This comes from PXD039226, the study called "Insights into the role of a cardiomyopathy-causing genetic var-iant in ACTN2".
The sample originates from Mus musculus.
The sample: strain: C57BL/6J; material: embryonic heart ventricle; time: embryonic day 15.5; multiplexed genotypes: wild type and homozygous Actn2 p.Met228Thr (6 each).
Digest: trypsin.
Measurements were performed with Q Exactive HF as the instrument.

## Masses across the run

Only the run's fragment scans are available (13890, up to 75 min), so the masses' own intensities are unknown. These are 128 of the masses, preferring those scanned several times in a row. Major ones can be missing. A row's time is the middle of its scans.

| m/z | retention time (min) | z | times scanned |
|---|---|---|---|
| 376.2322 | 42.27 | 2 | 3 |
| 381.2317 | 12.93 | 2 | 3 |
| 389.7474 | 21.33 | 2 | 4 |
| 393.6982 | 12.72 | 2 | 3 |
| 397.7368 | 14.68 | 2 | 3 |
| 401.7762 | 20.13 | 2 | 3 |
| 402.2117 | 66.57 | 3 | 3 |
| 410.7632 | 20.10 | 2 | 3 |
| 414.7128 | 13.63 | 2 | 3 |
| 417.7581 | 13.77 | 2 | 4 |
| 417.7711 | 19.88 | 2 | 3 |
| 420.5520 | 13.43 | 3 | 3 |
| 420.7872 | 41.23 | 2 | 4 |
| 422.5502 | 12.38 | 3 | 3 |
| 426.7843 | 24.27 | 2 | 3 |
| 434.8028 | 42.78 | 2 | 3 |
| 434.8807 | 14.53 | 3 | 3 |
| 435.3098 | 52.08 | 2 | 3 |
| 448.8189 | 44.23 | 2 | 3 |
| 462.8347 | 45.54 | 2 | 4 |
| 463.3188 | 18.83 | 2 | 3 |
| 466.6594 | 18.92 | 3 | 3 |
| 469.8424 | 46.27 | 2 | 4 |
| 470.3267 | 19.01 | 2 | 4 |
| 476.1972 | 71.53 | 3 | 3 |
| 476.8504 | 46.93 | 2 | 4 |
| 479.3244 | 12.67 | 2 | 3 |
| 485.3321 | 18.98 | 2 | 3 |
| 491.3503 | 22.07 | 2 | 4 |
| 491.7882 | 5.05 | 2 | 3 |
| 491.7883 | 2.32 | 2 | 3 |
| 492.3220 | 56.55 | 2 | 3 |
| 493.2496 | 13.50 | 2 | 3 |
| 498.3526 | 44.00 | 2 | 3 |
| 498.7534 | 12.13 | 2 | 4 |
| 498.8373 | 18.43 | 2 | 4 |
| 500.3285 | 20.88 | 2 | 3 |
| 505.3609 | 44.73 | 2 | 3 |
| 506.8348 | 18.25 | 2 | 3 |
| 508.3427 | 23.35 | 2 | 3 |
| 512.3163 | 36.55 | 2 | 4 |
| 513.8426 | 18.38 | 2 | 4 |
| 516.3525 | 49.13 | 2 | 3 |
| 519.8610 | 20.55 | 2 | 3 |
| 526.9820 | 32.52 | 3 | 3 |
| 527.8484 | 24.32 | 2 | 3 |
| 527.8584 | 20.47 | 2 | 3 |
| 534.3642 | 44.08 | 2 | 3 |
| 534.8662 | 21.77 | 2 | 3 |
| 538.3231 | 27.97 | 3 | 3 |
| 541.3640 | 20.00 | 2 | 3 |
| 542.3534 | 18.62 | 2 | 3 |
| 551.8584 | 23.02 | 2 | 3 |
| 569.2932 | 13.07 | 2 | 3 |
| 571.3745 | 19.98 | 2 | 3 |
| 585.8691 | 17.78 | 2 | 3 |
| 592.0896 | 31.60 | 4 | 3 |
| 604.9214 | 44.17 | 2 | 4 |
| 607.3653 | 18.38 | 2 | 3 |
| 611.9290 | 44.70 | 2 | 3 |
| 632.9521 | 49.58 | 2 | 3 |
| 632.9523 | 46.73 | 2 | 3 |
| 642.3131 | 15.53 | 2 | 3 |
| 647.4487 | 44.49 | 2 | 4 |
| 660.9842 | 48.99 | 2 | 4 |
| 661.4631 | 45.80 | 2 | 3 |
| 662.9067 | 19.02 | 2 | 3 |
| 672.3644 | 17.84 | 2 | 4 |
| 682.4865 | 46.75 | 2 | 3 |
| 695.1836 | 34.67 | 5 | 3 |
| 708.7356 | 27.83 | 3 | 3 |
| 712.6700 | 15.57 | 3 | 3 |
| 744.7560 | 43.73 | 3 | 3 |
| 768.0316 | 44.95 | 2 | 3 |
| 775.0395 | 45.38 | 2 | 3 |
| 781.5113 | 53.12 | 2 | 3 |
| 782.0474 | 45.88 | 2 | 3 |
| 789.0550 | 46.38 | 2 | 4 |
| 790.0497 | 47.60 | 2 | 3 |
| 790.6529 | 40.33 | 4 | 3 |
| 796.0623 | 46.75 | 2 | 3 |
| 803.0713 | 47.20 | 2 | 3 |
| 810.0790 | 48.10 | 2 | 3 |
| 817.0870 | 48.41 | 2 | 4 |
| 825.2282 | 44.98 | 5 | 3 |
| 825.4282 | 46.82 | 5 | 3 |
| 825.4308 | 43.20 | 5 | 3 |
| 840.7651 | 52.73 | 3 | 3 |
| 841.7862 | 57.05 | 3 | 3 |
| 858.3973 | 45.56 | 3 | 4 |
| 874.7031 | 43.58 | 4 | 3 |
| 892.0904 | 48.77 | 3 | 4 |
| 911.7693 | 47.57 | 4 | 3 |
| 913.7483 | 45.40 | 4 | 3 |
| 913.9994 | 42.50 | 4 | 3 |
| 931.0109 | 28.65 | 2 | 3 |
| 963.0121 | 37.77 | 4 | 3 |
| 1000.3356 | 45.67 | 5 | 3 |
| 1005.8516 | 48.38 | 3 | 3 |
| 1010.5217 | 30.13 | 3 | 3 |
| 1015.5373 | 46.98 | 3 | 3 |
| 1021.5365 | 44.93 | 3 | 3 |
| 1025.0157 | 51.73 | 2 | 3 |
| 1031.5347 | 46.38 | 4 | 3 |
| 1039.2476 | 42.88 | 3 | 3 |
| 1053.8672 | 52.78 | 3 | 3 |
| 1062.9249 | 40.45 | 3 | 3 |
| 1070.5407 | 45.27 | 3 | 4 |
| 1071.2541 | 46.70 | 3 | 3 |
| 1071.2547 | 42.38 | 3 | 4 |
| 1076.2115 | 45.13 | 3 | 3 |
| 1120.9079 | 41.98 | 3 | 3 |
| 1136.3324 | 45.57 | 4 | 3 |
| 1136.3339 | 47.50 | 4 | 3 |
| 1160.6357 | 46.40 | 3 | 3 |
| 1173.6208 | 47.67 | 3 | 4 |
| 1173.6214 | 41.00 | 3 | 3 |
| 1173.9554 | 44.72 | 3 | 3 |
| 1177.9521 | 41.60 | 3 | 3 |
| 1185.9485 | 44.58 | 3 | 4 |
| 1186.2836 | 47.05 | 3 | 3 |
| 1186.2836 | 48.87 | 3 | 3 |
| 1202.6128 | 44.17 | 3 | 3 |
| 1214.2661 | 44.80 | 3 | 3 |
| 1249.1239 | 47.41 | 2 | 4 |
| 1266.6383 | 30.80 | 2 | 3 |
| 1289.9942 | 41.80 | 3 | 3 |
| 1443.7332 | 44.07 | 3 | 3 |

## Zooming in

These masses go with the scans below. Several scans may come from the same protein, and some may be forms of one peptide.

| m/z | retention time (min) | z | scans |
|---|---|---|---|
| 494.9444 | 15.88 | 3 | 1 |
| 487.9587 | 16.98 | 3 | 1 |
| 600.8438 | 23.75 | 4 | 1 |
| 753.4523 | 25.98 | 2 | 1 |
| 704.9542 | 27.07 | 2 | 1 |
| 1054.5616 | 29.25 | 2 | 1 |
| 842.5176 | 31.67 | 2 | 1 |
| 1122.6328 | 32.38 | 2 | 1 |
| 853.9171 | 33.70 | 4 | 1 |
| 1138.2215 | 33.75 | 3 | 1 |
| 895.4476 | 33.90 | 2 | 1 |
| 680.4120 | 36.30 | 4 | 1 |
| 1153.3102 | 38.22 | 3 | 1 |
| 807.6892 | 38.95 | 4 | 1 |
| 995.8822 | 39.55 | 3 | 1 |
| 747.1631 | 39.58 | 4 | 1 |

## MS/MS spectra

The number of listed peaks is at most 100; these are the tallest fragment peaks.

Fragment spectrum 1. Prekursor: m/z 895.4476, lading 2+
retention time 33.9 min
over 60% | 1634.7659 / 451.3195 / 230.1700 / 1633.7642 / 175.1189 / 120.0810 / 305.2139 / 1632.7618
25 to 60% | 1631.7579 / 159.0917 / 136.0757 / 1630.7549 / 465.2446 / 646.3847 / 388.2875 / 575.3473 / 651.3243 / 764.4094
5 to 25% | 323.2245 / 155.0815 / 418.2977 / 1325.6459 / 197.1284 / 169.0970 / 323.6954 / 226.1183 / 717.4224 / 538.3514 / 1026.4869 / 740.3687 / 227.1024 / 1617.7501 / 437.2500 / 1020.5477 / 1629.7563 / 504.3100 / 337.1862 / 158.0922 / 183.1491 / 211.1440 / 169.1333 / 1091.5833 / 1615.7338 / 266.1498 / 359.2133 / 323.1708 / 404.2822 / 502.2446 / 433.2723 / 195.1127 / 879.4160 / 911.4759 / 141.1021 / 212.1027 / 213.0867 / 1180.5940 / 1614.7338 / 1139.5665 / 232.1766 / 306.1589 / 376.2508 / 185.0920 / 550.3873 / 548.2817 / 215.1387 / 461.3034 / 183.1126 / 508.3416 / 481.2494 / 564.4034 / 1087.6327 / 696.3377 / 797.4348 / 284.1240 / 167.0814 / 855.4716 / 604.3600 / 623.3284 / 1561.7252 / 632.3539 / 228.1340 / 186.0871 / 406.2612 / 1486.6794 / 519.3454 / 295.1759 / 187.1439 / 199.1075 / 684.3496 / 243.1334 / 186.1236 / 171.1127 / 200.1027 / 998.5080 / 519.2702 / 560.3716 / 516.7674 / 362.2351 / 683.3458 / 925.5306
Peptide: [TMTpro]-C[Carbamidomethyl]WIFSC[Carbamidomethyl]LNVMR
Confidence in the match: near certain
From: Bleomycin hydrolase (Blmh, Q8R016)
Peak labels: {"175.1189": "y1 +R", "306.1589": "y2 +M", "519.2702": "y4 +NV", "632.3539": "y5 +L", "879.4160": "y7 +SC[Carbamidomethyl]", "1026.4869": "y8 +F", "1139.5665": "y9 +I", "1325.6459": "y10 +W", "465.2446": "b1 +[TMTpro]-C[Carbamidomethyl]", "651.3243": "b2 +W", "764.4094": "b3 +I", "911.4759": "b4 +F", "998.5080": "b5 +S", "158.0922": "y1-NH3", "502.2446": "y4-NH3", "437.2500": "a1", "623.3284": "a2", "120.0810": "imm(F)", "159.0917": "imm(W)", "305.2139": "whole tag"}

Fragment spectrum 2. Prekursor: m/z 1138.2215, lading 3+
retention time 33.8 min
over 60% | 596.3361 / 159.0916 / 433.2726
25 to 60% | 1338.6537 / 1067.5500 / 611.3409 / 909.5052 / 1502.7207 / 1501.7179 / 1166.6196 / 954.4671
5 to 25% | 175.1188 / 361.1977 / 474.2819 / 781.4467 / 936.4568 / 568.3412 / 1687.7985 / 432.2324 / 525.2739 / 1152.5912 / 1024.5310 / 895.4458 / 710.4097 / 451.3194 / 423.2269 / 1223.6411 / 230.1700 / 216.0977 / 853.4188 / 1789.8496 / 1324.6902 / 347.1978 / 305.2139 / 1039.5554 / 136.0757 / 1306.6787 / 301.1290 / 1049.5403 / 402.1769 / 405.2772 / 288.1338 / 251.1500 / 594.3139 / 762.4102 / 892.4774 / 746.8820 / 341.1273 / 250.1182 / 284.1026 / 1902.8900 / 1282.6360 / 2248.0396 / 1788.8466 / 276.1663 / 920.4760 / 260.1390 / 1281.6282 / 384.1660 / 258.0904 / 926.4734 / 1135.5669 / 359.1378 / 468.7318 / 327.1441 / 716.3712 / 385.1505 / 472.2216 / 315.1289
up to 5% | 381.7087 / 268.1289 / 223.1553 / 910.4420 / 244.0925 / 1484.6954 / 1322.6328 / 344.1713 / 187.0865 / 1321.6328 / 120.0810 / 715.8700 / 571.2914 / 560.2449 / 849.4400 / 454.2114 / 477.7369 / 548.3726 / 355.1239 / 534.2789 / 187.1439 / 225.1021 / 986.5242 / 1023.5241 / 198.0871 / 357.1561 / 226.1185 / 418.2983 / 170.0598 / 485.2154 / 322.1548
Peptide: [TMTpro]-QYPC[Carbamidomethyl]TLVGTWNTWYGEQDQAVHLWR
Confidence in the match: near certain
From: Protein NipSnap homolog 2 (Nipsnap2, O55126)
Peak labels: {"175.1188": "y1 +R", "361.1977": "y2 +W", "474.2819": "y3 +L", "611.3409": "y4 +H", "710.4097": "y5 +V", "781.4467": "y6 +A", "909.5052": "y7 +Q", "1024.5310": "y8 +D", "1152.5912": "y9 +Q", "1281.6282": "y10 +E", "1338.6537": "y11 +G", "1501.7179": "y12 +Y", "1687.7985": "y13 +W", "1788.8466": "y14 +T", "1902.8900": "y15 +N", "433.2726": "b1 +[TMTpro]-Q", "596.3361": "b2 +Y", "853.4188": "b4 +PC[Carbamidomethyl]", "954.4671": "b5 +T", "1067.5500": "b6 +L", "1166.6196": "b7 +V", "1223.6411": "b8 +G", "1324.6902": "b9 +T", "344.1713": "y2-NH3", "594.3139": "y4-NH3", "347.1978": "y5-NH3++", "892.4774": "y7-NH3", "1135.5669": "y9-NH3", "1321.6328": "y11-NH3", "1484.6954": "y12-NH3", "936.4568": "b5-H2O", "1049.5403": "b6-H2O", "1306.6787": "b9-H2O", "405.2772": "a1", "568.3412": "a2", "926.4734": "a5", "1039.5554": "a6", "198.0871": "internal-NT-H2O", "216.0977": "internal-NT", "223.1553": "internal-HL-CO", "244.0925": "internal-QD", "251.1500": "internal-HL", "258.0904": "internal-PC[Carbamidomethyl]", "260.1390": "internal-TW-CO", "288.1338": "internal-TW", "301.1290": "internal-WN", "315.1289": "internal-GEQ", "341.1273": "internal-PC[Carbamidomethyl]T-H2O", "359.1378": "internal-PC[Carbamidomethyl]T", "384.1660": "internal-TWN-H2O", "402.1769": "internal-TWN", "472.2216": "internal-PC[Carbamidomethyl]TL", "571.2914": "internal-PC[Carbamidomethyl]TLV", "136.0757": "imm(Y)", "159.0916": "imm(W)", "305.2139": "whole tag", "1282.6360": "y10 isotope", "1322.6328": "y11-NH3 isotope", "1502.7207": "y12 isotope", "1789.8496": "y14 isotope"}

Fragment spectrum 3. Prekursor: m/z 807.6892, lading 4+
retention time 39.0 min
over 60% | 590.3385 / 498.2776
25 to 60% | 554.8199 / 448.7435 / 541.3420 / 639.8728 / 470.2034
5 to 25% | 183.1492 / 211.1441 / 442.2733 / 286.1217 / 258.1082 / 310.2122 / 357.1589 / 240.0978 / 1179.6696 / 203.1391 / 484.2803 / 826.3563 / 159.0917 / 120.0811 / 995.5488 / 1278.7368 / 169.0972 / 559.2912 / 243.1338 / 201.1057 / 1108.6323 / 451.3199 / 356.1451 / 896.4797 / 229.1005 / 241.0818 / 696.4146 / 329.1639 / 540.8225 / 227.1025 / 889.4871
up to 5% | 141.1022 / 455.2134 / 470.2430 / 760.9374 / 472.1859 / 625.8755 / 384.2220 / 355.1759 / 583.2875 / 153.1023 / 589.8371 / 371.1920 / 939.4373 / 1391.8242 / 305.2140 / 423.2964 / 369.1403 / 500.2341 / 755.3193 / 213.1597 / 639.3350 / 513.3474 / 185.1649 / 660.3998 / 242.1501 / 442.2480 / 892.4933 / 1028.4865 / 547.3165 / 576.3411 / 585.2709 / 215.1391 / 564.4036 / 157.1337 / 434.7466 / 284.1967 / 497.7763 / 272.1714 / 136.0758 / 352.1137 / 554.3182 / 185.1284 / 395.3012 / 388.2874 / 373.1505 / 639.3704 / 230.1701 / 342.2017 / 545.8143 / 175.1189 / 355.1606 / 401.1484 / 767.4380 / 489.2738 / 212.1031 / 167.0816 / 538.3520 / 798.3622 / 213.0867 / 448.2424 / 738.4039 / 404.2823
Peptide: [TMTpro]-HVPEEVLAVLEQEPIVLPAWDPMGALA
Confidence in the match: near certain
From: Bleomycin hydrolase (Blmh, Q8R016)
Peak labels: {"203.1391": "y2 +LA", "559.2912": "y6", "1028.4865": "y10", "442.2733": "b1 +[TMTpro]-H", "541.3420": "b2 +V", "767.4380": "b4 +PE", "384.2220": "b4++", "896.4797": "b5 +E", "448.7435": "b5++", "995.5488": "b6 +V", "498.2776": "b6++", "1108.6323": "b7 +L", "554.8199": "b7++", "1179.6696": "b8 +A", "590.3385": "b8++", "1278.7368": "b9 +V", "639.8728": "b9++", "1391.8242": "b10 +L", "696.4146": "b10++", "760.9374": "b11++ +E", "889.4871": "b13++ +QE", "185.1284": "y2-H2O", "489.2738": "b6-H2O++", "545.8143": "b7-H2O++", "513.3474": "a2", "141.1022": "internal-PA-CO", "169.0972": "internal-PA", "183.1492": "internal-PI-CO", "185.1649": "internal-VL-CO", "201.1057": "internal-PM-CO", "211.1441": "internal-PI", "213.0867": "internal-DP", "213.1597": "internal-VL", "215.1391": "internal-LE-CO", "227.1025": "internal-PE", "229.1005": "internal-PM", "240.0978": "internal-EQ-H2O", "242.1501": "internal-GAL", "243.1338": "internal-LE", "258.1082": "internal-EQ", "284.1967": "internal-VLA", "286.1217": "internal-PMG", "310.2122": "internal-PIV", "342.2017": "internal-EVL", "355.1606": "internal-QEP", "355.1759": "internal-PAW", "356.1451": "internal-PEE", "357.1589": "internal-PMGA", "371.1920": "internal-LEQ", "373.1505": "internal-AWD", "401.1484": "internal-DPMG", "423.2964": "internal-PIVL", "455.2134": "internal-VPEE", "470.2034": "internal-PAWD", "470.2430": "internal-PMGAL", "500.2341": "internal-LEQE", "639.3350": "internal-PEEVLA", "159.0917": "imm(W)", "305.2140": "whole tag"}

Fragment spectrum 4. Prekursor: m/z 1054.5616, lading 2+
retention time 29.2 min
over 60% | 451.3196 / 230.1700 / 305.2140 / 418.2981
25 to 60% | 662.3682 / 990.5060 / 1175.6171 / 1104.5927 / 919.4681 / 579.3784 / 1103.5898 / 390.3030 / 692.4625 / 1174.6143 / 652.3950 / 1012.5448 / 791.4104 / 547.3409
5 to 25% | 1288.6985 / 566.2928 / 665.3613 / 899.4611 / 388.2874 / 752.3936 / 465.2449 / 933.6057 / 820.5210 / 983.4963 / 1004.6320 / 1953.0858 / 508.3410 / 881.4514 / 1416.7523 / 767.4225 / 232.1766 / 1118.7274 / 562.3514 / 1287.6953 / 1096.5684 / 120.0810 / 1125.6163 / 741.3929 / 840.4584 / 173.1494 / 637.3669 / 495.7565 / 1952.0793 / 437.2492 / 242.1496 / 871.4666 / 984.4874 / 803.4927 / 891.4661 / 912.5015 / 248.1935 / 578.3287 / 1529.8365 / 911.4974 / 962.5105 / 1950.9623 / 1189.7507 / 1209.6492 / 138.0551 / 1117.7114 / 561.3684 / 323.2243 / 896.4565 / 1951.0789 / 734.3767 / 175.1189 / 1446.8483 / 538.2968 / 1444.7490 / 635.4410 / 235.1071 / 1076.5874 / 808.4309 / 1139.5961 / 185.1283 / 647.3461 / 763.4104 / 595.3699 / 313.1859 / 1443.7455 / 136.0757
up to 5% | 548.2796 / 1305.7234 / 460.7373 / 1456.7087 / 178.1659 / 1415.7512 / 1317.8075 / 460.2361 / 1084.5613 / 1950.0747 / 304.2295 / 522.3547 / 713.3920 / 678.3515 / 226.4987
Peptide: [TMTpro]-C[Carbamidomethyl]TVSFLLSEDGSGK[TMTpro]
Confidence in the match: near certain
From: Hexokinase-1 (Hk1, P17710)
Peak labels: {"451.3196": "y1 +K[TMTpro]", "508.3410": "y2 +G", "595.3699": "y3 +S", "652.3950": "y4 +G", "767.4225": "y5 +D", "896.4565": "y6 +E", "983.4963": "y7 +S", "465.2449": "b1 +[TMTpro]-C[Carbamidomethyl]", "566.2928": "b2 +T", "665.3613": "b3 +V", "752.3936": "b4 +S", "899.4611": "b5 +F", "1012.5448": "b6 +L", "763.4104": "y12-NH3++", "548.2796": "b2-H2O", "647.3461": "b3-H2O", "734.3767": "b4-H2O", "881.4514": "b5-H2O", "437.2492": "a1", "538.2968": "a2", "637.3669": "a3", "871.4666": "a5", "120.0810": "imm(F)", "305.2140": "whole tag"}

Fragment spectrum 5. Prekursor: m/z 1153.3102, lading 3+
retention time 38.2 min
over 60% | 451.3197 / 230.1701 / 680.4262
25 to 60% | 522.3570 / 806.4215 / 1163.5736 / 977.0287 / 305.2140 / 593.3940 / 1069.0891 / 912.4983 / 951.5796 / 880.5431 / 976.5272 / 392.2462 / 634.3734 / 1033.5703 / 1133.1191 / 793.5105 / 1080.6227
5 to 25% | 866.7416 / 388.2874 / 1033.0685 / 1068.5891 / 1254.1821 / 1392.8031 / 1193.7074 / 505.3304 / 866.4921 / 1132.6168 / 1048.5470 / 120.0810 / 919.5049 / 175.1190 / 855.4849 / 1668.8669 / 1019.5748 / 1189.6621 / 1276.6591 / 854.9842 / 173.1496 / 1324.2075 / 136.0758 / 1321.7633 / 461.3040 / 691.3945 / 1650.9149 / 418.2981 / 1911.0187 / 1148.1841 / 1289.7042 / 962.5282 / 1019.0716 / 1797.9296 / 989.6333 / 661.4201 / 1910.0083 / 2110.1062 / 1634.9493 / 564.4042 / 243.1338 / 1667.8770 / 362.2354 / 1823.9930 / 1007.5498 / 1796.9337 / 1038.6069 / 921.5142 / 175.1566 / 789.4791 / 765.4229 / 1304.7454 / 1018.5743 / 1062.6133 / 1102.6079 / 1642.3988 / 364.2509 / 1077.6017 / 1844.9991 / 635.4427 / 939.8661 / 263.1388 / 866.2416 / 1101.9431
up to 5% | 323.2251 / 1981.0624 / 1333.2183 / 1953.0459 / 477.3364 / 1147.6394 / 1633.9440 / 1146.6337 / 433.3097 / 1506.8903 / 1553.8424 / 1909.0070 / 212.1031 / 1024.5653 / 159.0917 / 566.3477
Peptide: [TMTpro]-SLEGDLEDLK[TMTpro]DQIAQLEASLSAAK[TMTpro] selected as M+1
Confidence in the match: very likely
Next best: [TMTpro]-SLEGDLEDLK[TMTpro]DQ[Deamidated]IAQLEASLSAAK[TMTpro] [long shot]
Deamidation and a 13C precursor both add about 1 Da.
From: Lamin-B1 (Lmnb1, P14733)
Peak labels, taking the likeliest candidate: {"451.3197": "y1 +K[TMTpro]", "522.3570": "y2 +A", "593.3940": "y3 +A", "680.4262": "y4 +S", "793.5105": "y5 +L", "880.5431": "y6 +S", "951.5796": "y7 +A", "1080.6227": "y8 +E", "1193.7074": "y9 +L", "1321.7633": "y10 +Q", "1392.8031": "y11 +A", "1633.9440": "y13 +QI", "392.2462": "b1 +[TMTpro]-S", "505.3304": "b2 +L", "634.3734": "b3 +E", "691.3945": "b4 +G", "806.4215": "b5 +D", "919.5049": "b6 +L", "1048.5470": "b7 +E", "1163.5736": "b8 +D", "1276.6591": "b9 +L", "854.9842": "b10++ +K[TMTpro]", "1823.9930": "b11 +D", "912.4983": "b11++", "976.5272": "b12++ +Q", "1033.0685": "b13++ +I", "1068.5891": "b14++ +A", "1132.6168": "b15++ +Q", "433.3097": "y1-H2O", "1062.6133": "y8-H2O", "1304.7454": "y10-NH3", "1024.5653": "b13-NH3++", "1324.2075": "b19-NH3++", "364.2509": "a1", "477.3364": "a2", "243.1338": "internal-LE", "661.4201": "internal-DLK[TMTpro]", "789.4791": "internal-LK[TMTpro]DQ", "305.2140": "whole tag", "855.4849": "b10++ isotope", "977.0287": "b12++ isotope", "1033.5703": "b13++ isotope", "1069.0891": "b14++ isotope", "1133.1191": "b15++ isotope", "1634.9493": "y13 isotope"}

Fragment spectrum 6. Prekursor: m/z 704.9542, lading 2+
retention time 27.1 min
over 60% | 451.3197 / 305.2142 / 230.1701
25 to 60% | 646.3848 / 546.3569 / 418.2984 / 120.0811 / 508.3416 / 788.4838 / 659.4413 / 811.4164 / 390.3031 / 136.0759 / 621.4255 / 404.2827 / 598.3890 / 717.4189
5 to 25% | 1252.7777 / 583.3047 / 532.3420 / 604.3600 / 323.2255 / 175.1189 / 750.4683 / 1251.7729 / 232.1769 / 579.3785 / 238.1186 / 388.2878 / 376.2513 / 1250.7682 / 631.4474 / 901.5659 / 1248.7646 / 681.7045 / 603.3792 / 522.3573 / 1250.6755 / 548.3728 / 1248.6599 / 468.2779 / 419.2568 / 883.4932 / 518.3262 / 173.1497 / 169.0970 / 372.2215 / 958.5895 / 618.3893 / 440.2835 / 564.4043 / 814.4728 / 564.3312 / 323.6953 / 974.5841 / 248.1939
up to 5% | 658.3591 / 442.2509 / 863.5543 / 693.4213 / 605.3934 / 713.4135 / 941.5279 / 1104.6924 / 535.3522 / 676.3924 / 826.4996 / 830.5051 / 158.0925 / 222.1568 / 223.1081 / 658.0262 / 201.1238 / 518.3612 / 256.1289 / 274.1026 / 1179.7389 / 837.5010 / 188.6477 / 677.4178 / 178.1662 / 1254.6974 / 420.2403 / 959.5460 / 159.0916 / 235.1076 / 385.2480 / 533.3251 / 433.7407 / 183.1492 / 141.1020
Peptide: [TMTpro]-LQIELGK[TMTpro]
Confidence in the match: likely
Next best: [TMTpro]-LQIEIGK[TMTpro] [long shot]
Leucine and isoleucine cannot be told apart here.
From: Lamin-B1 (Lmnb1, P14733) (or a close relative)
Peak labels, taking the likeliest candidate: {"451.3197": "y1 +K[TMTpro]", "508.3416": "y2 +G", "621.4255": "y3 +L", "750.4683": "y4 +E", "863.5543": "y5 +I", "418.2984": "b1 +[TMTpro]-L", "546.3569": "b2 +Q", "659.4413": "b3 +I", "788.4838": "b4 +E", "901.5659": "b5 +L", "958.5895": "b6 +G", "974.5841": "y6-NH3", "390.3031": "a1", "518.3612": "a2", "631.4474": "a3", "305.2142": "whole tag"}

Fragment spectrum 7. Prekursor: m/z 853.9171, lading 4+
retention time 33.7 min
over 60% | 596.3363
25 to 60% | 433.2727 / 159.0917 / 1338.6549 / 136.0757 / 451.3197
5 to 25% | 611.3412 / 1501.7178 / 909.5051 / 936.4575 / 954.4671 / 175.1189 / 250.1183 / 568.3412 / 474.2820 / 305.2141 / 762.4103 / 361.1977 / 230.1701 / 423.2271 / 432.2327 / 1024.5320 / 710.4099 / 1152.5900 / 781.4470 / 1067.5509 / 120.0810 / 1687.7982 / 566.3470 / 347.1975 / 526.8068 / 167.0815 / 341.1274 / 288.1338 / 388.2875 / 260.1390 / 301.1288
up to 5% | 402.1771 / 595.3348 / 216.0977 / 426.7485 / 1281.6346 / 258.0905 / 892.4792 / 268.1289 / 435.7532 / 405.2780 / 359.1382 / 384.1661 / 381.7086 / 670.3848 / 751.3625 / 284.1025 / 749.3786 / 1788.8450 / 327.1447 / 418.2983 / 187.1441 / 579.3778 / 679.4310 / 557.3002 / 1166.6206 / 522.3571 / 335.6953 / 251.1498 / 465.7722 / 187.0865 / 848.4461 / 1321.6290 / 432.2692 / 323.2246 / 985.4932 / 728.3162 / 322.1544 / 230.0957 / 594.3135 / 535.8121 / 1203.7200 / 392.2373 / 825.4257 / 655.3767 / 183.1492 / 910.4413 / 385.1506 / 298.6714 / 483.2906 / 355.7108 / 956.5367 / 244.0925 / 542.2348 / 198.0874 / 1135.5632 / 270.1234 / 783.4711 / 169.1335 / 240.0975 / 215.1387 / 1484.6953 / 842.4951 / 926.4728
The same neutral mass as scan 2, at another charge and at about the same time. Recurring here: that scan's y7, y8, y9, y10, y11, y12, y13 and y14.
Peptide: [TMTpro]-QYPC[Carbamidomethyl]TLVGTWNTWYGEQDQAVHLWR
Confidence in the match: near certain
From: Protein NipSnap homolog 2 (Nipsnap2, O55126)
Peak labels: {"175.1189": "y1 +R", "361.1977": "y2 +W", "474.2820": "y3 +L", "611.3412": "y4 +H", "710.4099": "y5 +V", "355.7108": "y5++", "781.4470": "y6 +A", "909.5051": "y7 +Q", "1024.5320": "y8 +D", "1152.5900": "y9 +Q", "1281.6346": "y10 +E", "1338.6549": "y11 +G", "1501.7178": "y12 +Y", "751.3625": "y12++", "1687.7982": "y13 +W", "1788.8450": "y14 +T", "433.2727": "b1 +[TMTpro]-Q", "596.3363": "b2 +Y", "954.4671": "b5 +PC[Carbamidomethyl]T", "1067.5509": "b6 +L", "1166.6206": "b7 +V", "594.3135": "y4-NH3", "347.1975": "y5-NH3++", "892.4792": "y7-NH3", "1135.5632": "y9-NH3", "1321.6290": "y11-NH3", "1484.6953": "y12-NH3", "936.4575": "b5-H2O", "405.2780": "a1", "568.3412": "a2", "926.4728": "a5", "187.1441": "internal-TL-CO", "198.0874": "internal-NT-H2O", "215.1387": "internal-TL", "216.0977": "internal-NT", "230.0957": "internal-PC[Carbamidomethyl]-CO", "244.0925": "internal-QD", "251.1498": "internal-HL", "258.0905": "internal-PC[Carbamidomethyl]", "260.1390": "internal-TW-CO", "270.1234": "internal-TW-H2O", "288.1338": "internal-TW", "301.1288": "internal-WN", "341.1274": "internal-PC[Carbamidomethyl]T-H2O", "359.1382": "internal-PC[Carbamidomethyl]T", "384.1661": "internal-TWN-H2O", "402.1771": "internal-TWN", "136.0757": "imm(Y)", "159.0917": "imm(W)", "305.2141": "whole tag"}

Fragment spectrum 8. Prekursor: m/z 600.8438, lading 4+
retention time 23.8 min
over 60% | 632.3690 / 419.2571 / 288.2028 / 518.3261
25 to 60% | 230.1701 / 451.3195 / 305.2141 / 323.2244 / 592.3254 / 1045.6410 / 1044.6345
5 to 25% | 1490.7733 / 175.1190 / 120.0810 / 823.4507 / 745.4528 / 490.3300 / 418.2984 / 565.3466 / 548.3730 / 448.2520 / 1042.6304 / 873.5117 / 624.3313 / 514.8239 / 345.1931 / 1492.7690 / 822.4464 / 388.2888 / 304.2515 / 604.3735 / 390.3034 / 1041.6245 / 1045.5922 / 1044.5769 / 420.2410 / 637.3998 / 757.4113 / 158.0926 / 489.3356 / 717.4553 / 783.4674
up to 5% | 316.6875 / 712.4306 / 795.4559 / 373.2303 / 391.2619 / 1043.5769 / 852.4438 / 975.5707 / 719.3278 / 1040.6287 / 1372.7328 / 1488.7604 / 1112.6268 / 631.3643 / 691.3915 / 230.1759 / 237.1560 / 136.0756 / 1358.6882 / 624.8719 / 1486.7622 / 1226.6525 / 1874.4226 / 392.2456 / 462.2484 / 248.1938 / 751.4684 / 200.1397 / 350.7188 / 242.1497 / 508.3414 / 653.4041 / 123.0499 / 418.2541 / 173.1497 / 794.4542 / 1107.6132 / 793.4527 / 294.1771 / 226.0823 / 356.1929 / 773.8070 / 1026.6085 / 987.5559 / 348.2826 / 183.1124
Peptide: unidentified

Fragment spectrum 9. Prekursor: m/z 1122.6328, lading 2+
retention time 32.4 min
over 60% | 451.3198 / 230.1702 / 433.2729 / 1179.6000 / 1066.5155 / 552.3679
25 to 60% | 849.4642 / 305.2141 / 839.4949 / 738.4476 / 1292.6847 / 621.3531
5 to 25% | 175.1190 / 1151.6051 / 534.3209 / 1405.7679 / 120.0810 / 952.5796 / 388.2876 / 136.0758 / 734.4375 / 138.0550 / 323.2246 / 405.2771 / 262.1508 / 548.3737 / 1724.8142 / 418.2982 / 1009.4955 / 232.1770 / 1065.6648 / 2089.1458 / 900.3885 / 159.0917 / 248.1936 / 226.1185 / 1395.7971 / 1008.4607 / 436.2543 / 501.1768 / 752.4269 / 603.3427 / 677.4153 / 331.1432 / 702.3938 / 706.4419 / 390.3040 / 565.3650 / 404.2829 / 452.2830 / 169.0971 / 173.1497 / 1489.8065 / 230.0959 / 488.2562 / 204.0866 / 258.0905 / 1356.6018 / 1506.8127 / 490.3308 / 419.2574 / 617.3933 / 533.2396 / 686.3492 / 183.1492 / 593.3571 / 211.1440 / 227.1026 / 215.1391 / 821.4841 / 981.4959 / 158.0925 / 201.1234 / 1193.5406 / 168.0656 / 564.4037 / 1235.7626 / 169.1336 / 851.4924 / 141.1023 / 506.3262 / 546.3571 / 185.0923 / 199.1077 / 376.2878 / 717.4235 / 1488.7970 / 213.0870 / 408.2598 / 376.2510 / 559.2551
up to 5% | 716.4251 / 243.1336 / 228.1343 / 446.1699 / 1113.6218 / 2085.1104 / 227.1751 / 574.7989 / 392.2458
Peptide: [TMTpro]-QTSLDC[Carbamidomethyl]GILITWTK[TMTpro]
Confidence in the match: near certain
From: Hexokinase-1 (Hk1, P17710)
Peak labels: {"451.3198": "y1 +K[TMTpro]", "552.3679": "y2 +T", "738.4476": "y3 +W", "839.4949": "y4 +T", "952.5796": "y5 +I", "1065.6648": "y6 +L", "1235.7626": "y8 +GI", "1395.7971": "y9 +C[Carbamidomethyl]", "433.2729": "b1 +[TMTpro]-Q", "534.3209": "b2 +T", "621.3531": "b3 +S", "734.4375": "b4 +L", "849.4642": "b5 +D", "1009.4955": "b6 +C[Carbamidomethyl]", "1066.5155": "b7 +G", "1179.6000": "b8 +I", "1292.6847": "b9 +L", "1405.7679": "b10 +I", "1506.8127": "b11 +T", "821.4841": "y4-H2O", "603.3427": "b3-H2O", "716.4251": "b4-H2O", "1488.7970": "b11-H2O", "405.2771": "a1", "506.3262": "a2", "593.3571": "a3", "706.4419": "a4", "981.4959": "a6", "1151.6051": "a8", "1113.6218": "prec-H2O++", "201.1234": "internal-SL", "215.1391": "internal-IT", "227.1751": "internal-IL", "331.1432": "internal-C[Carbamidomethyl]GI", "446.1699": "internal-LDC[Carbamidomethyl]G", "159.0917": "imm(W)", "305.2141": "whole tag", "1489.8065": "b11-H2O isotope"}

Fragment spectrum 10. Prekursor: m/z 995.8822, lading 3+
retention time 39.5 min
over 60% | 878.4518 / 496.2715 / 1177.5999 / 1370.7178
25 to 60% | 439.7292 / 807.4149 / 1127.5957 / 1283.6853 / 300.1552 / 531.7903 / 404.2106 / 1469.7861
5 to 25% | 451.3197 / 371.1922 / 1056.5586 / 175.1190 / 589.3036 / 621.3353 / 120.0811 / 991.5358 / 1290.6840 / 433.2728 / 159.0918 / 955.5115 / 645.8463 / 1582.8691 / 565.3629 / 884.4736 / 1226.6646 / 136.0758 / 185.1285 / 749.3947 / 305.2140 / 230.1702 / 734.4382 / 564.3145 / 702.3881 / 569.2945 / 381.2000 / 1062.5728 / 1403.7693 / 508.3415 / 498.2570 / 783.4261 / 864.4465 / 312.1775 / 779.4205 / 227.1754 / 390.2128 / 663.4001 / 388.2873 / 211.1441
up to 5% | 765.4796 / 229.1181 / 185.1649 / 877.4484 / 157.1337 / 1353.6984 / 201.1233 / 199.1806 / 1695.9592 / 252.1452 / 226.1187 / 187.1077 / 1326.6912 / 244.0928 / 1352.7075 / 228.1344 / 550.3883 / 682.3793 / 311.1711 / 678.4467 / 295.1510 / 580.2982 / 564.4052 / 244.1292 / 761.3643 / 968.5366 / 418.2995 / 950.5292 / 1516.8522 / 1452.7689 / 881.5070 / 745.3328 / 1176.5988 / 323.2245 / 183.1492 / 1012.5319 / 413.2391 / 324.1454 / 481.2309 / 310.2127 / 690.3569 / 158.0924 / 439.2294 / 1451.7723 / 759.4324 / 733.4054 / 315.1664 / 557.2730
Peptide: [TMTpro]-QMGWALADLLLVSGVATATTLAWHR
Confidence in the match: near certain
From: Translocator protein (Tspo, P50637)
Peak labels: {"175.1190": "y1 +R", "312.1775": "y2 +H", "498.2570": "y3 +W", "569.2945": "y4 +A", "682.3793": "y5 +L", "783.4261": "y6 +T", "884.4736": "y7 +T", "955.5115": "y8 +A", "1056.5586": "y9 +T", "1127.5957": "y10 +A", "1226.6646": "y11 +V", "1283.6853": "y12 +G", "1370.7178": "y13 +S", "1469.7861": "y14 +V", "1582.8691": "y15 +L", "1695.9592": "y16 +L", "433.2728": "b1 +[TMTpro]-Q", "564.3145": "b2 +M", "621.3353": "b3 +G", "807.4149": "b4 +W", "878.4518": "b5 +A", "991.5358": "b6 +L", "1062.5728": "b7 +A", "1177.5999": "b8 +D", "1290.6840": "b9 +L", "1403.7693": "b10 +L", "1516.8522": "b11 +L", "158.0924": "y1-NH3", "295.1510": "y2-NH3", "481.2309": "y3-NH3", "1352.7075": "y13-H2O", "1353.6984": "y13-NH3", "1451.7723": "y14-H2O", "1452.7689": "y14-NH3", "779.4205": "a4", "157.1337": "internal-AL-CO", "185.1285": "internal-AL", "187.1077": "internal-VS", "199.1806": "internal-LL-CO", "201.1233": "internal-DL-CO", "226.1187": "internal-VSG-H2O", "227.1754": "internal-LL", "228.1344": "internal-GVA", "229.1181": "internal-DL", "244.1292": "internal-VSG", "300.1552": "internal-LAD", "315.1664": "internal-SGVA", "324.1454": "internal-WH", "371.1922": "internal-ALAD", "413.2391": "internal-LADL", "159.0918": "imm(W)", "305.2140": "whole tag"}
Probably mixed in: [TMTpro]-STGLAFSLYQAM[Oxidation]AK[TMTpro]DQAVENILLSPLVVASSLGLVSLGGK[TMTpro] (5+), giving y1 451.3197, y2 508.3415, y3 565.3629, b4 663.4001, y4 678.4467, b5 734.4382, y5 765.4796, b6 881.5070, b7 968.5366

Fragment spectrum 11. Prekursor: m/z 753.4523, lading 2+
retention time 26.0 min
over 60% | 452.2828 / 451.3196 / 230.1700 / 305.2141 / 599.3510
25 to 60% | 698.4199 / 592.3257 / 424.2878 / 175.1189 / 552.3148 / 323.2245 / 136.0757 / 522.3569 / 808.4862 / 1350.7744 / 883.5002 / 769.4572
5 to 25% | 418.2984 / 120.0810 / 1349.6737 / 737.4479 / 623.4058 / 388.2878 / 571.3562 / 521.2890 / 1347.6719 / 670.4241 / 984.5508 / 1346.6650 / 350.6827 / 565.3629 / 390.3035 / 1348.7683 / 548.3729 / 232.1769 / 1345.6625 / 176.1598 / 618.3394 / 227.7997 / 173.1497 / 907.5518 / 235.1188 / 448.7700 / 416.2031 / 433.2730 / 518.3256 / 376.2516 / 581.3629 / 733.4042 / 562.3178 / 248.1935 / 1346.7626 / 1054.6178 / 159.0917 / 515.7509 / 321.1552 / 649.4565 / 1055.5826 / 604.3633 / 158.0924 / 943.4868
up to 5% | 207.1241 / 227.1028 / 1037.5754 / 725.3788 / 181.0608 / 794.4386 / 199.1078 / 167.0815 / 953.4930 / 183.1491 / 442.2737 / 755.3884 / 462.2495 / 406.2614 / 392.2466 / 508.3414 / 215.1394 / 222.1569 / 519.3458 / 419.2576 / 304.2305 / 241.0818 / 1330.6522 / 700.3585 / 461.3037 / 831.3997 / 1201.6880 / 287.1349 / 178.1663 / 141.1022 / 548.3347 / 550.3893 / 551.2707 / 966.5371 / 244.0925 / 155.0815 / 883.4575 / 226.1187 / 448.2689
Peptide: [TMTpro]-FFVANTAK[TMTpro]
Confidence in the match: near certain
From: Succinate--CoA ligase [GDP-forming] subunit beta, mitochondrial (Suclg2, Q9Z2I8)
Peak labels: {"451.3196": "y1 +K[TMTpro]", "522.3569": "y2 +A", "623.4058": "y3 +T", "737.4479": "y4 +N", "808.4862": "y5 +A", "907.5518": "y6 +V", "1054.6178": "y7 +F", "452.2828": "b1 +[TMTpro]-F", "599.3510": "b2 +F", "698.4199": "b3 +V", "769.4572": "b4 +A", "883.5002": "b5 +N", "984.5508": "b6 +T", "1055.5826": "b7 +A", "966.5371": "b6-H2O", "1037.5754": "b7-H2O", "424.2878": "a1", "571.3562": "a2", "670.4241": "a3", "287.1349": "internal-ANT", "120.0810": "imm(F)", "305.2141": "whole tag"}

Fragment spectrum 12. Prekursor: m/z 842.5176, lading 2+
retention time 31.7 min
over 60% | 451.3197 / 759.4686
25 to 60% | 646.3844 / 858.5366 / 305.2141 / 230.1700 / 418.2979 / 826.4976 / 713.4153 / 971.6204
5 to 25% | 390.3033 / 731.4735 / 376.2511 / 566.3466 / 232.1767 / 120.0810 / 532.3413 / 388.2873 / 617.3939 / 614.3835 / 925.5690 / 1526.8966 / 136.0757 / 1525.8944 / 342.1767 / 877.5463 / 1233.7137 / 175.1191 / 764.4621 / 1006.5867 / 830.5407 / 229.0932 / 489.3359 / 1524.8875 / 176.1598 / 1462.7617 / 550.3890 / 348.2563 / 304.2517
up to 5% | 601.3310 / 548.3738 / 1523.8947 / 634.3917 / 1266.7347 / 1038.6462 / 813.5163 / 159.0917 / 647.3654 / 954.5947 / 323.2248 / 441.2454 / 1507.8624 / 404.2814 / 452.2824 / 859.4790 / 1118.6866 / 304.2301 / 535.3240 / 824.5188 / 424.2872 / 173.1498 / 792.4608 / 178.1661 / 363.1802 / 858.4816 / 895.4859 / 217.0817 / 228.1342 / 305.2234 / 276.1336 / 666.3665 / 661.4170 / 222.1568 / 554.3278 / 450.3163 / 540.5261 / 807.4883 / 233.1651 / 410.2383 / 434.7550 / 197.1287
Peptide: [TMTpro]-LNNLVLFDK[TMTpro]
Confidence in the match: near certain
From: Small ribosomal subunit protein eS25 (Rps25, P62852)
Peak labels: {"451.3197": "y1 +K[TMTpro]", "566.3466": "y2 +D", "713.4153": "y3 +F", "826.4976": "y4 +L", "925.5690": "y5 +V", "1038.6462": "y6 +L", "1266.7347": "y8 +NN", "418.2979": "b1 +[TMTpro]-L", "532.3413": "b2 +N", "646.3844": "b3 +N", "759.4686": "b4 +L", "858.5366": "b5 +V", "971.6204": "b6 +L", "1118.6866": "b7 +F", "1233.7137": "b8 +D", "954.5947": "b6-NH3", "390.3033": "a1", "731.4735": "a4", "830.5407": "a5", "228.1342": "internal-NL", "229.0932": "internal-NN", "342.1767": "internal-NNL", "441.2454": "internal-NNLV", "120.0810": "imm(F)", "305.2141": "whole tag"}

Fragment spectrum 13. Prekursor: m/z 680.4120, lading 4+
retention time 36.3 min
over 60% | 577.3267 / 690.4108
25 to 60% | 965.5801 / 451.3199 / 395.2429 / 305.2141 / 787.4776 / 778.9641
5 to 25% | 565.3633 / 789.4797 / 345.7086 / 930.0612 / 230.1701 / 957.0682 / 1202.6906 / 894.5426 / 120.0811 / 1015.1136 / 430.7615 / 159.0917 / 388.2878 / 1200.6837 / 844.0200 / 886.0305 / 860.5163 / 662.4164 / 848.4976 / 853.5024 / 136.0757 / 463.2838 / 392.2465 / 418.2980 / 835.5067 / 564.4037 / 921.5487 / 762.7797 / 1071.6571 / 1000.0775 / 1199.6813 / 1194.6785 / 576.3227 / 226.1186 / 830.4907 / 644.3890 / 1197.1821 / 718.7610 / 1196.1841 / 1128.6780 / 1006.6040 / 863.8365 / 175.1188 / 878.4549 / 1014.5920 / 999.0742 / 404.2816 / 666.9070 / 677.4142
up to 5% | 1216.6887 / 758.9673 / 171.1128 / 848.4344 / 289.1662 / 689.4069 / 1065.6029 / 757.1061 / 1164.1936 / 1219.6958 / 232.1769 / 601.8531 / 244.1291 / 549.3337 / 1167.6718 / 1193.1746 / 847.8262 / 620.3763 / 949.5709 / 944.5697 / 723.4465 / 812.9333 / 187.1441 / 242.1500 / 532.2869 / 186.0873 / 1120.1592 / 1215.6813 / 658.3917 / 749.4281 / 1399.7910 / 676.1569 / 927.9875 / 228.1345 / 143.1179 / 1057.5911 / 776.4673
Peptide: [TMTpro]-SANLVAATLGAILNRLRDNK[TMTpro]
Confidence in the match: near certain
From: Hexokinase-1 (Hk1, P17710)
Peak labels: {"451.3199": "y1 +K[TMTpro]", "565.3633": "y2 +N", "949.5709": "y5 +LRD", "666.9070": "y8++ +LNR", "723.4465": "y9++ +I", "758.9673": "y10++ +A", "787.4776": "y11++ +G", "844.0200": "y12++ +L", "894.5426": "y13++ +T", "930.0612": "y14++ +A", "620.3763": "y14+++", "965.5801": "y15++ +A", "1015.1136": "y16++ +V", "1071.6571": "y17++ +L", "1128.6780": "y18++ +N", "1164.1936": "y19++ +A", "776.4673": "y19+++", "392.2465": "b1 +[TMTpro]-S", "463.2838": "b2 +A", "577.3267": "b3 +N", "690.4108": "b4 +L", "789.4797": "b5 +V", "860.5163": "b6 +A", "718.7610": "b18+++", "601.8531": "y7-NH3++", "658.3917": "y8-NH3++", "778.9641": "y11-NH3++", "835.5067": "y12-NH3++", "886.0305": "y13-NH3++", "921.5487": "y14-NH3++", "957.0682": "y15-NH3++", "1006.6040": "y16-NH3++", "1120.1592": "y18-NH3++", "1014.5920": "b8-H2O", "549.3337": "a3", "662.4164": "a4", "676.1569": "prec-NH3++++", "143.1179": "internal-VA-CO", "171.1128": "internal-VA", "186.0873": "internal-AN", "226.1186": "internal-AAT-H2O", "228.1345": "internal-NL", "242.1500": "internal-VAA", "244.1291": "internal-AAT", "305.2141": "whole tag"}

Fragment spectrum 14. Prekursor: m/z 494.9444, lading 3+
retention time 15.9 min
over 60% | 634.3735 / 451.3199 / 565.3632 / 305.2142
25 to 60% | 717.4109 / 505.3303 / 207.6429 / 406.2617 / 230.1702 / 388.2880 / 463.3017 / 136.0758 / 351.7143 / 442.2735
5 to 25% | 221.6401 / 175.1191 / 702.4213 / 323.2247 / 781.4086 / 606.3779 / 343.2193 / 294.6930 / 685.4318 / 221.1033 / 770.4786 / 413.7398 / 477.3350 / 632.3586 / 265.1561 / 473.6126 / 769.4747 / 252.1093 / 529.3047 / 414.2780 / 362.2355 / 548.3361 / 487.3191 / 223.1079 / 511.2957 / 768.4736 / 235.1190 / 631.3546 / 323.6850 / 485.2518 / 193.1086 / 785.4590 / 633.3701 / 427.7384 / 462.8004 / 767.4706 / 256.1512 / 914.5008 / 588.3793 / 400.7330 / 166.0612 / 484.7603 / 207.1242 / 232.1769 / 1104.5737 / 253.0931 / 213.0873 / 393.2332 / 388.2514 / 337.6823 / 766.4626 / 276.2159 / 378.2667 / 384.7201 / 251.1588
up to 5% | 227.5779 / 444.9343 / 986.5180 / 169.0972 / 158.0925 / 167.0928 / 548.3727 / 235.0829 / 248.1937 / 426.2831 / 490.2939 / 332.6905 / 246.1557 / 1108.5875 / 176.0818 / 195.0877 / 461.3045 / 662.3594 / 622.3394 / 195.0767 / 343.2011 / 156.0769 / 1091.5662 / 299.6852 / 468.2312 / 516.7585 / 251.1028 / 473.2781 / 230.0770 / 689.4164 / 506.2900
Peptide: [TMTpro]-TVEM[Oxidation]HNK[TMTpro]
Confidence in the match: near certain
From: Hexokinase-1 (Hk1, P17710)
Peak labels: {"451.3199": "y1 +K[TMTpro]", "565.3632": "y2 +N", "702.4213": "y3 +H", "351.7143": "y3++", "406.2617": "b1 +[TMTpro]-T", "505.3303": "b2 +V", "634.3735": "b3 +E", "781.4086": "b4 +M[Oxidation]", "516.7585": "b6++ +HN", "548.3361": "y2-NH3", "343.2011": "y3-NH3++", "785.4590": "y4-CH4SO", "914.5008": "y5-CH4SO", "487.3191": "b2-H2O", "717.4109": "b4-CH4SO", "378.2667": "a1", "477.3350": "a2", "606.3779": "a3", "473.6126": "prec-CH4SO+++", "305.2142": "whole tag"}

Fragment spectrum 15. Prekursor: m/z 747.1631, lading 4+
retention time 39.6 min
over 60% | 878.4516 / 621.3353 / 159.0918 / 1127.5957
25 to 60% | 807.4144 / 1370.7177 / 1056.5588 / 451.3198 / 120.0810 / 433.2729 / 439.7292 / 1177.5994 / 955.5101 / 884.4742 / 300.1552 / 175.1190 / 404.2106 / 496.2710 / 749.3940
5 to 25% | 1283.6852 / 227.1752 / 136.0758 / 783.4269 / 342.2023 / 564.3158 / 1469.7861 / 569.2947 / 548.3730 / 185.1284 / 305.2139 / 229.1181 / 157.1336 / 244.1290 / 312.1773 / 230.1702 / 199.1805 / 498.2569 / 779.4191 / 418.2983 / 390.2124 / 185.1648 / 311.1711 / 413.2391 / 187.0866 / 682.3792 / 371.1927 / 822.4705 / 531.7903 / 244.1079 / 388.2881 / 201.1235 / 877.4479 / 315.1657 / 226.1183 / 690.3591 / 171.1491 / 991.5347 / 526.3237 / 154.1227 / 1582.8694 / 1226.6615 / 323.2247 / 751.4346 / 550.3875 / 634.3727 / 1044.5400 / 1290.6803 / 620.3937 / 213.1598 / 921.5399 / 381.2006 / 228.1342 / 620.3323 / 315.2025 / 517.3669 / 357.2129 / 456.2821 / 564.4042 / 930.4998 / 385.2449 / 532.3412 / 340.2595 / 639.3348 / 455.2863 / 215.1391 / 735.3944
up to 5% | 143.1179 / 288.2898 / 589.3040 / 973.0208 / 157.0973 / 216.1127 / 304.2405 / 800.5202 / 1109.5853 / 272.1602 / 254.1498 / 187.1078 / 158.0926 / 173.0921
Same neutral mass as scan 10, in a different charge state and at about the same time. Shared peaks include that scan's y8, y9, y10, y11, y12, y13, y14 and y15.
Peptide: [TMTpro]-QMGWALADLLLVSGVATATTLAWHR
Confidence in the match: near certain
From: Translocator protein (Tspo, P50637)
Peak labels: {"175.1190": "y1 +R", "312.1773": "y2 +H", "498.2569": "y3 +W", "569.2947": "y4 +A", "682.3792": "y5 +L", "228.1342": "y5+++", "783.4269": "y6 +T", "884.4742": "y7 +T", "955.5101": "y8 +A", "1056.5588": "y9 +T", "1127.5957": "y10 +A", "1226.6615": "y11 +V", "1283.6852": "y12 +G", "1370.7177": "y13 +S", "1469.7861": "y14 +V", "735.3944": "y14++", "1582.8694": "y15 +L", "433.2729": "b1 +[TMTpro]-Q", "564.3158": "b2 +M", "621.3353": "b3 +G", "807.4144": "b4 +W", "878.4516": "b5 +A", "991.5347": "b6 +L", "1177.5994": "b8 +AD", "1290.6803": "b9 +L", "158.0926": "y1-NH3", "1109.5853": "y10-H2O", "779.4191": "a4", "157.0973": "internal-GV", "157.1336": "internal-AL-CO", "173.0921": "internal-AT", "185.1284": "internal-AL", "185.1648": "internal-LV-CO", "187.1078": "internal-VS", "199.1805": "internal-LL-CO", "201.1235": "internal-DL-CO", "213.1598": "internal-LV", "215.1391": "internal-TL", "216.1127": "internal-GW-CO", "226.1183": "internal-VSG-H2O", "227.1752": "internal-LL", "229.1181": "internal-DL", "244.1079": "internal-GW", "244.1290": "internal-VSG", "254.1498": "internal-VAT-H2O", "272.1602": "internal-VAT", "300.1552": "internal-LAD", "315.1657": "internal-SGVA", "340.2595": "internal-LLL", "342.2023": "internal-DLL", "357.2129": "internal-LVSG", "371.1927": "internal-ALAD", "413.2391": "internal-LADL", "455.2863": "internal-DLLL", "159.0918": "imm(W)", "305.2139": "whole tag"}

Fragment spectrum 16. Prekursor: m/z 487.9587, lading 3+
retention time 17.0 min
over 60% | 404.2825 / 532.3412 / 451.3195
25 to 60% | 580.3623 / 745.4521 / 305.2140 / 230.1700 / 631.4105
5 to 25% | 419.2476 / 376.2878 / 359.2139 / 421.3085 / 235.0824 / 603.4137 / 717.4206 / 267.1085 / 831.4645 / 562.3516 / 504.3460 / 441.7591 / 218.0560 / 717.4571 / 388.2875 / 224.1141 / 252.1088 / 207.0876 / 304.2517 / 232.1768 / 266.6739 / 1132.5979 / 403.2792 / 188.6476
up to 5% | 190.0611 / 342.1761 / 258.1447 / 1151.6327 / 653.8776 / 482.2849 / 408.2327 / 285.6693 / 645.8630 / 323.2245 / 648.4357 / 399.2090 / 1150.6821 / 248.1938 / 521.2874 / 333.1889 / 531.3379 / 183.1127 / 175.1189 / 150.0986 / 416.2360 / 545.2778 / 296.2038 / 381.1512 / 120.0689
Peptide: [TMTpro]-VQVNHEK[TMTpro]
Confidence in the match: near certain
From: Hexokinase-1 (Hk1, P17710)
Peak labels: {"451.3195": "y1 +K[TMTpro]", "580.3623": "y2 +E", "717.4206": "y3 +H", "359.2139": "y3++", "831.4645": "y4 +N", "416.2360": "y4++", "404.2825": "b1 +[TMTpro]-V", "532.3412": "b2 +Q", "631.4105": "b3 +V", "745.4521": "b4 +N", "441.7591": "b5++ +H", "562.3516": "y2-H2O", "521.2874": "y6-NH3++", "376.2878": "a1", "504.3460": "a2", "603.4137": "a3", "717.4571": "a4", "482.2849": "prec-NH3+++", "224.1141": "internal-NH-CO", "252.1088": "internal-NH", "267.1085": "internal-HE", "342.1761": "internal-QVN", "381.1512": "internal-NHE", "305.2140": "whole tag"}

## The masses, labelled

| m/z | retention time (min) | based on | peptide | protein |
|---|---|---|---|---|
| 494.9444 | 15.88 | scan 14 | [TMTpro]-TVEM[Oxidation]HNK[TMTpro] | Hk1 |
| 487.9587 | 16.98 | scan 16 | [TMTpro]-VQVNHEK[TMTpro] | Hk1 |
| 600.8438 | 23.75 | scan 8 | unknown | - |
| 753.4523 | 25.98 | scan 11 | [TMTpro]-FFVANTAK[TMTpro] | Suclg2 |
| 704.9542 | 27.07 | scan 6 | [TMTpro]-LQIELGK[TMTpro] (I or L uncertain) | Lmnb1 (or a close relative) |
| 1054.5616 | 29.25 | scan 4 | [TMTpro]-C[Carbamidomethyl]TVSFLLSEDGSGK[TMTpro] | Hk1 |
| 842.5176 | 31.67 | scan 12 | [TMTpro]-LNNLVLFDK[TMTpro] | Rps25 |
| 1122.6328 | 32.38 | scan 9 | [TMTpro]-QTSLDC[Carbamidomethyl]GILITWTK[TMTpro] | Hk1 |
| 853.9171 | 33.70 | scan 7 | [TMTpro]-QYPC[Carbamidomethyl]TLVGTWNTWYGEQDQAVHLWR | Nipsnap2 |
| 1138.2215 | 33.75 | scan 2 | [TMTpro]-QYPC[Carbamidomethyl]TLVGTWNTWYGEQDQAVHLWR | Nipsnap2 |
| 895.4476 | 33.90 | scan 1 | [TMTpro]-C[Carbamidomethyl]WIFSC[Carbamidomethyl]LNVMR | Blmh |
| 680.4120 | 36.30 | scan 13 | [TMTpro]-SANLVAATLGAILNRLRDNK[TMTpro] | Hk1 |
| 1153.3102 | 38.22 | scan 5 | [TMTpro]-SLEGDLEDLK[TMTpro]DQIAQLEASLSAAK[TMTpro] selected as M+1 | Lmnb1 |
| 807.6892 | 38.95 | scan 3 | [TMTpro]-HVPEEVLAVLEQEPIVLPAWDPMGALA | Blmh |
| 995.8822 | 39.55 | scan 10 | [TMTpro]-QMGWALADLLLVSGVATATTLAWHR | Tspo |
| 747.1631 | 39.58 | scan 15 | [TMTpro]-QMGWALADLLLVSGVATATTLAWHR | Tspo |

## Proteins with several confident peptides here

- Scans 1 and 3: 2 peptides of Bleomycin hydrolase (Blmh, Q8R016). These scans cover residues 73-83 and 428-454 of its 455 residues.
- Scans 4, 9, 13, 14 and 16: 5 peptides of Hexokinase-1 (Hk1, P17710). These scans cover residues 151-157, 438-457, 608-614, 664-677 and 942-955 of its 974 residues.
- Scans 5 and 6: 2 peptides of Lamin-B1 (Lmnb1, P14733). These scans cover residues 104-110 and 159-182 of its 588 residues. 1 of the peptides could also come from a close relative.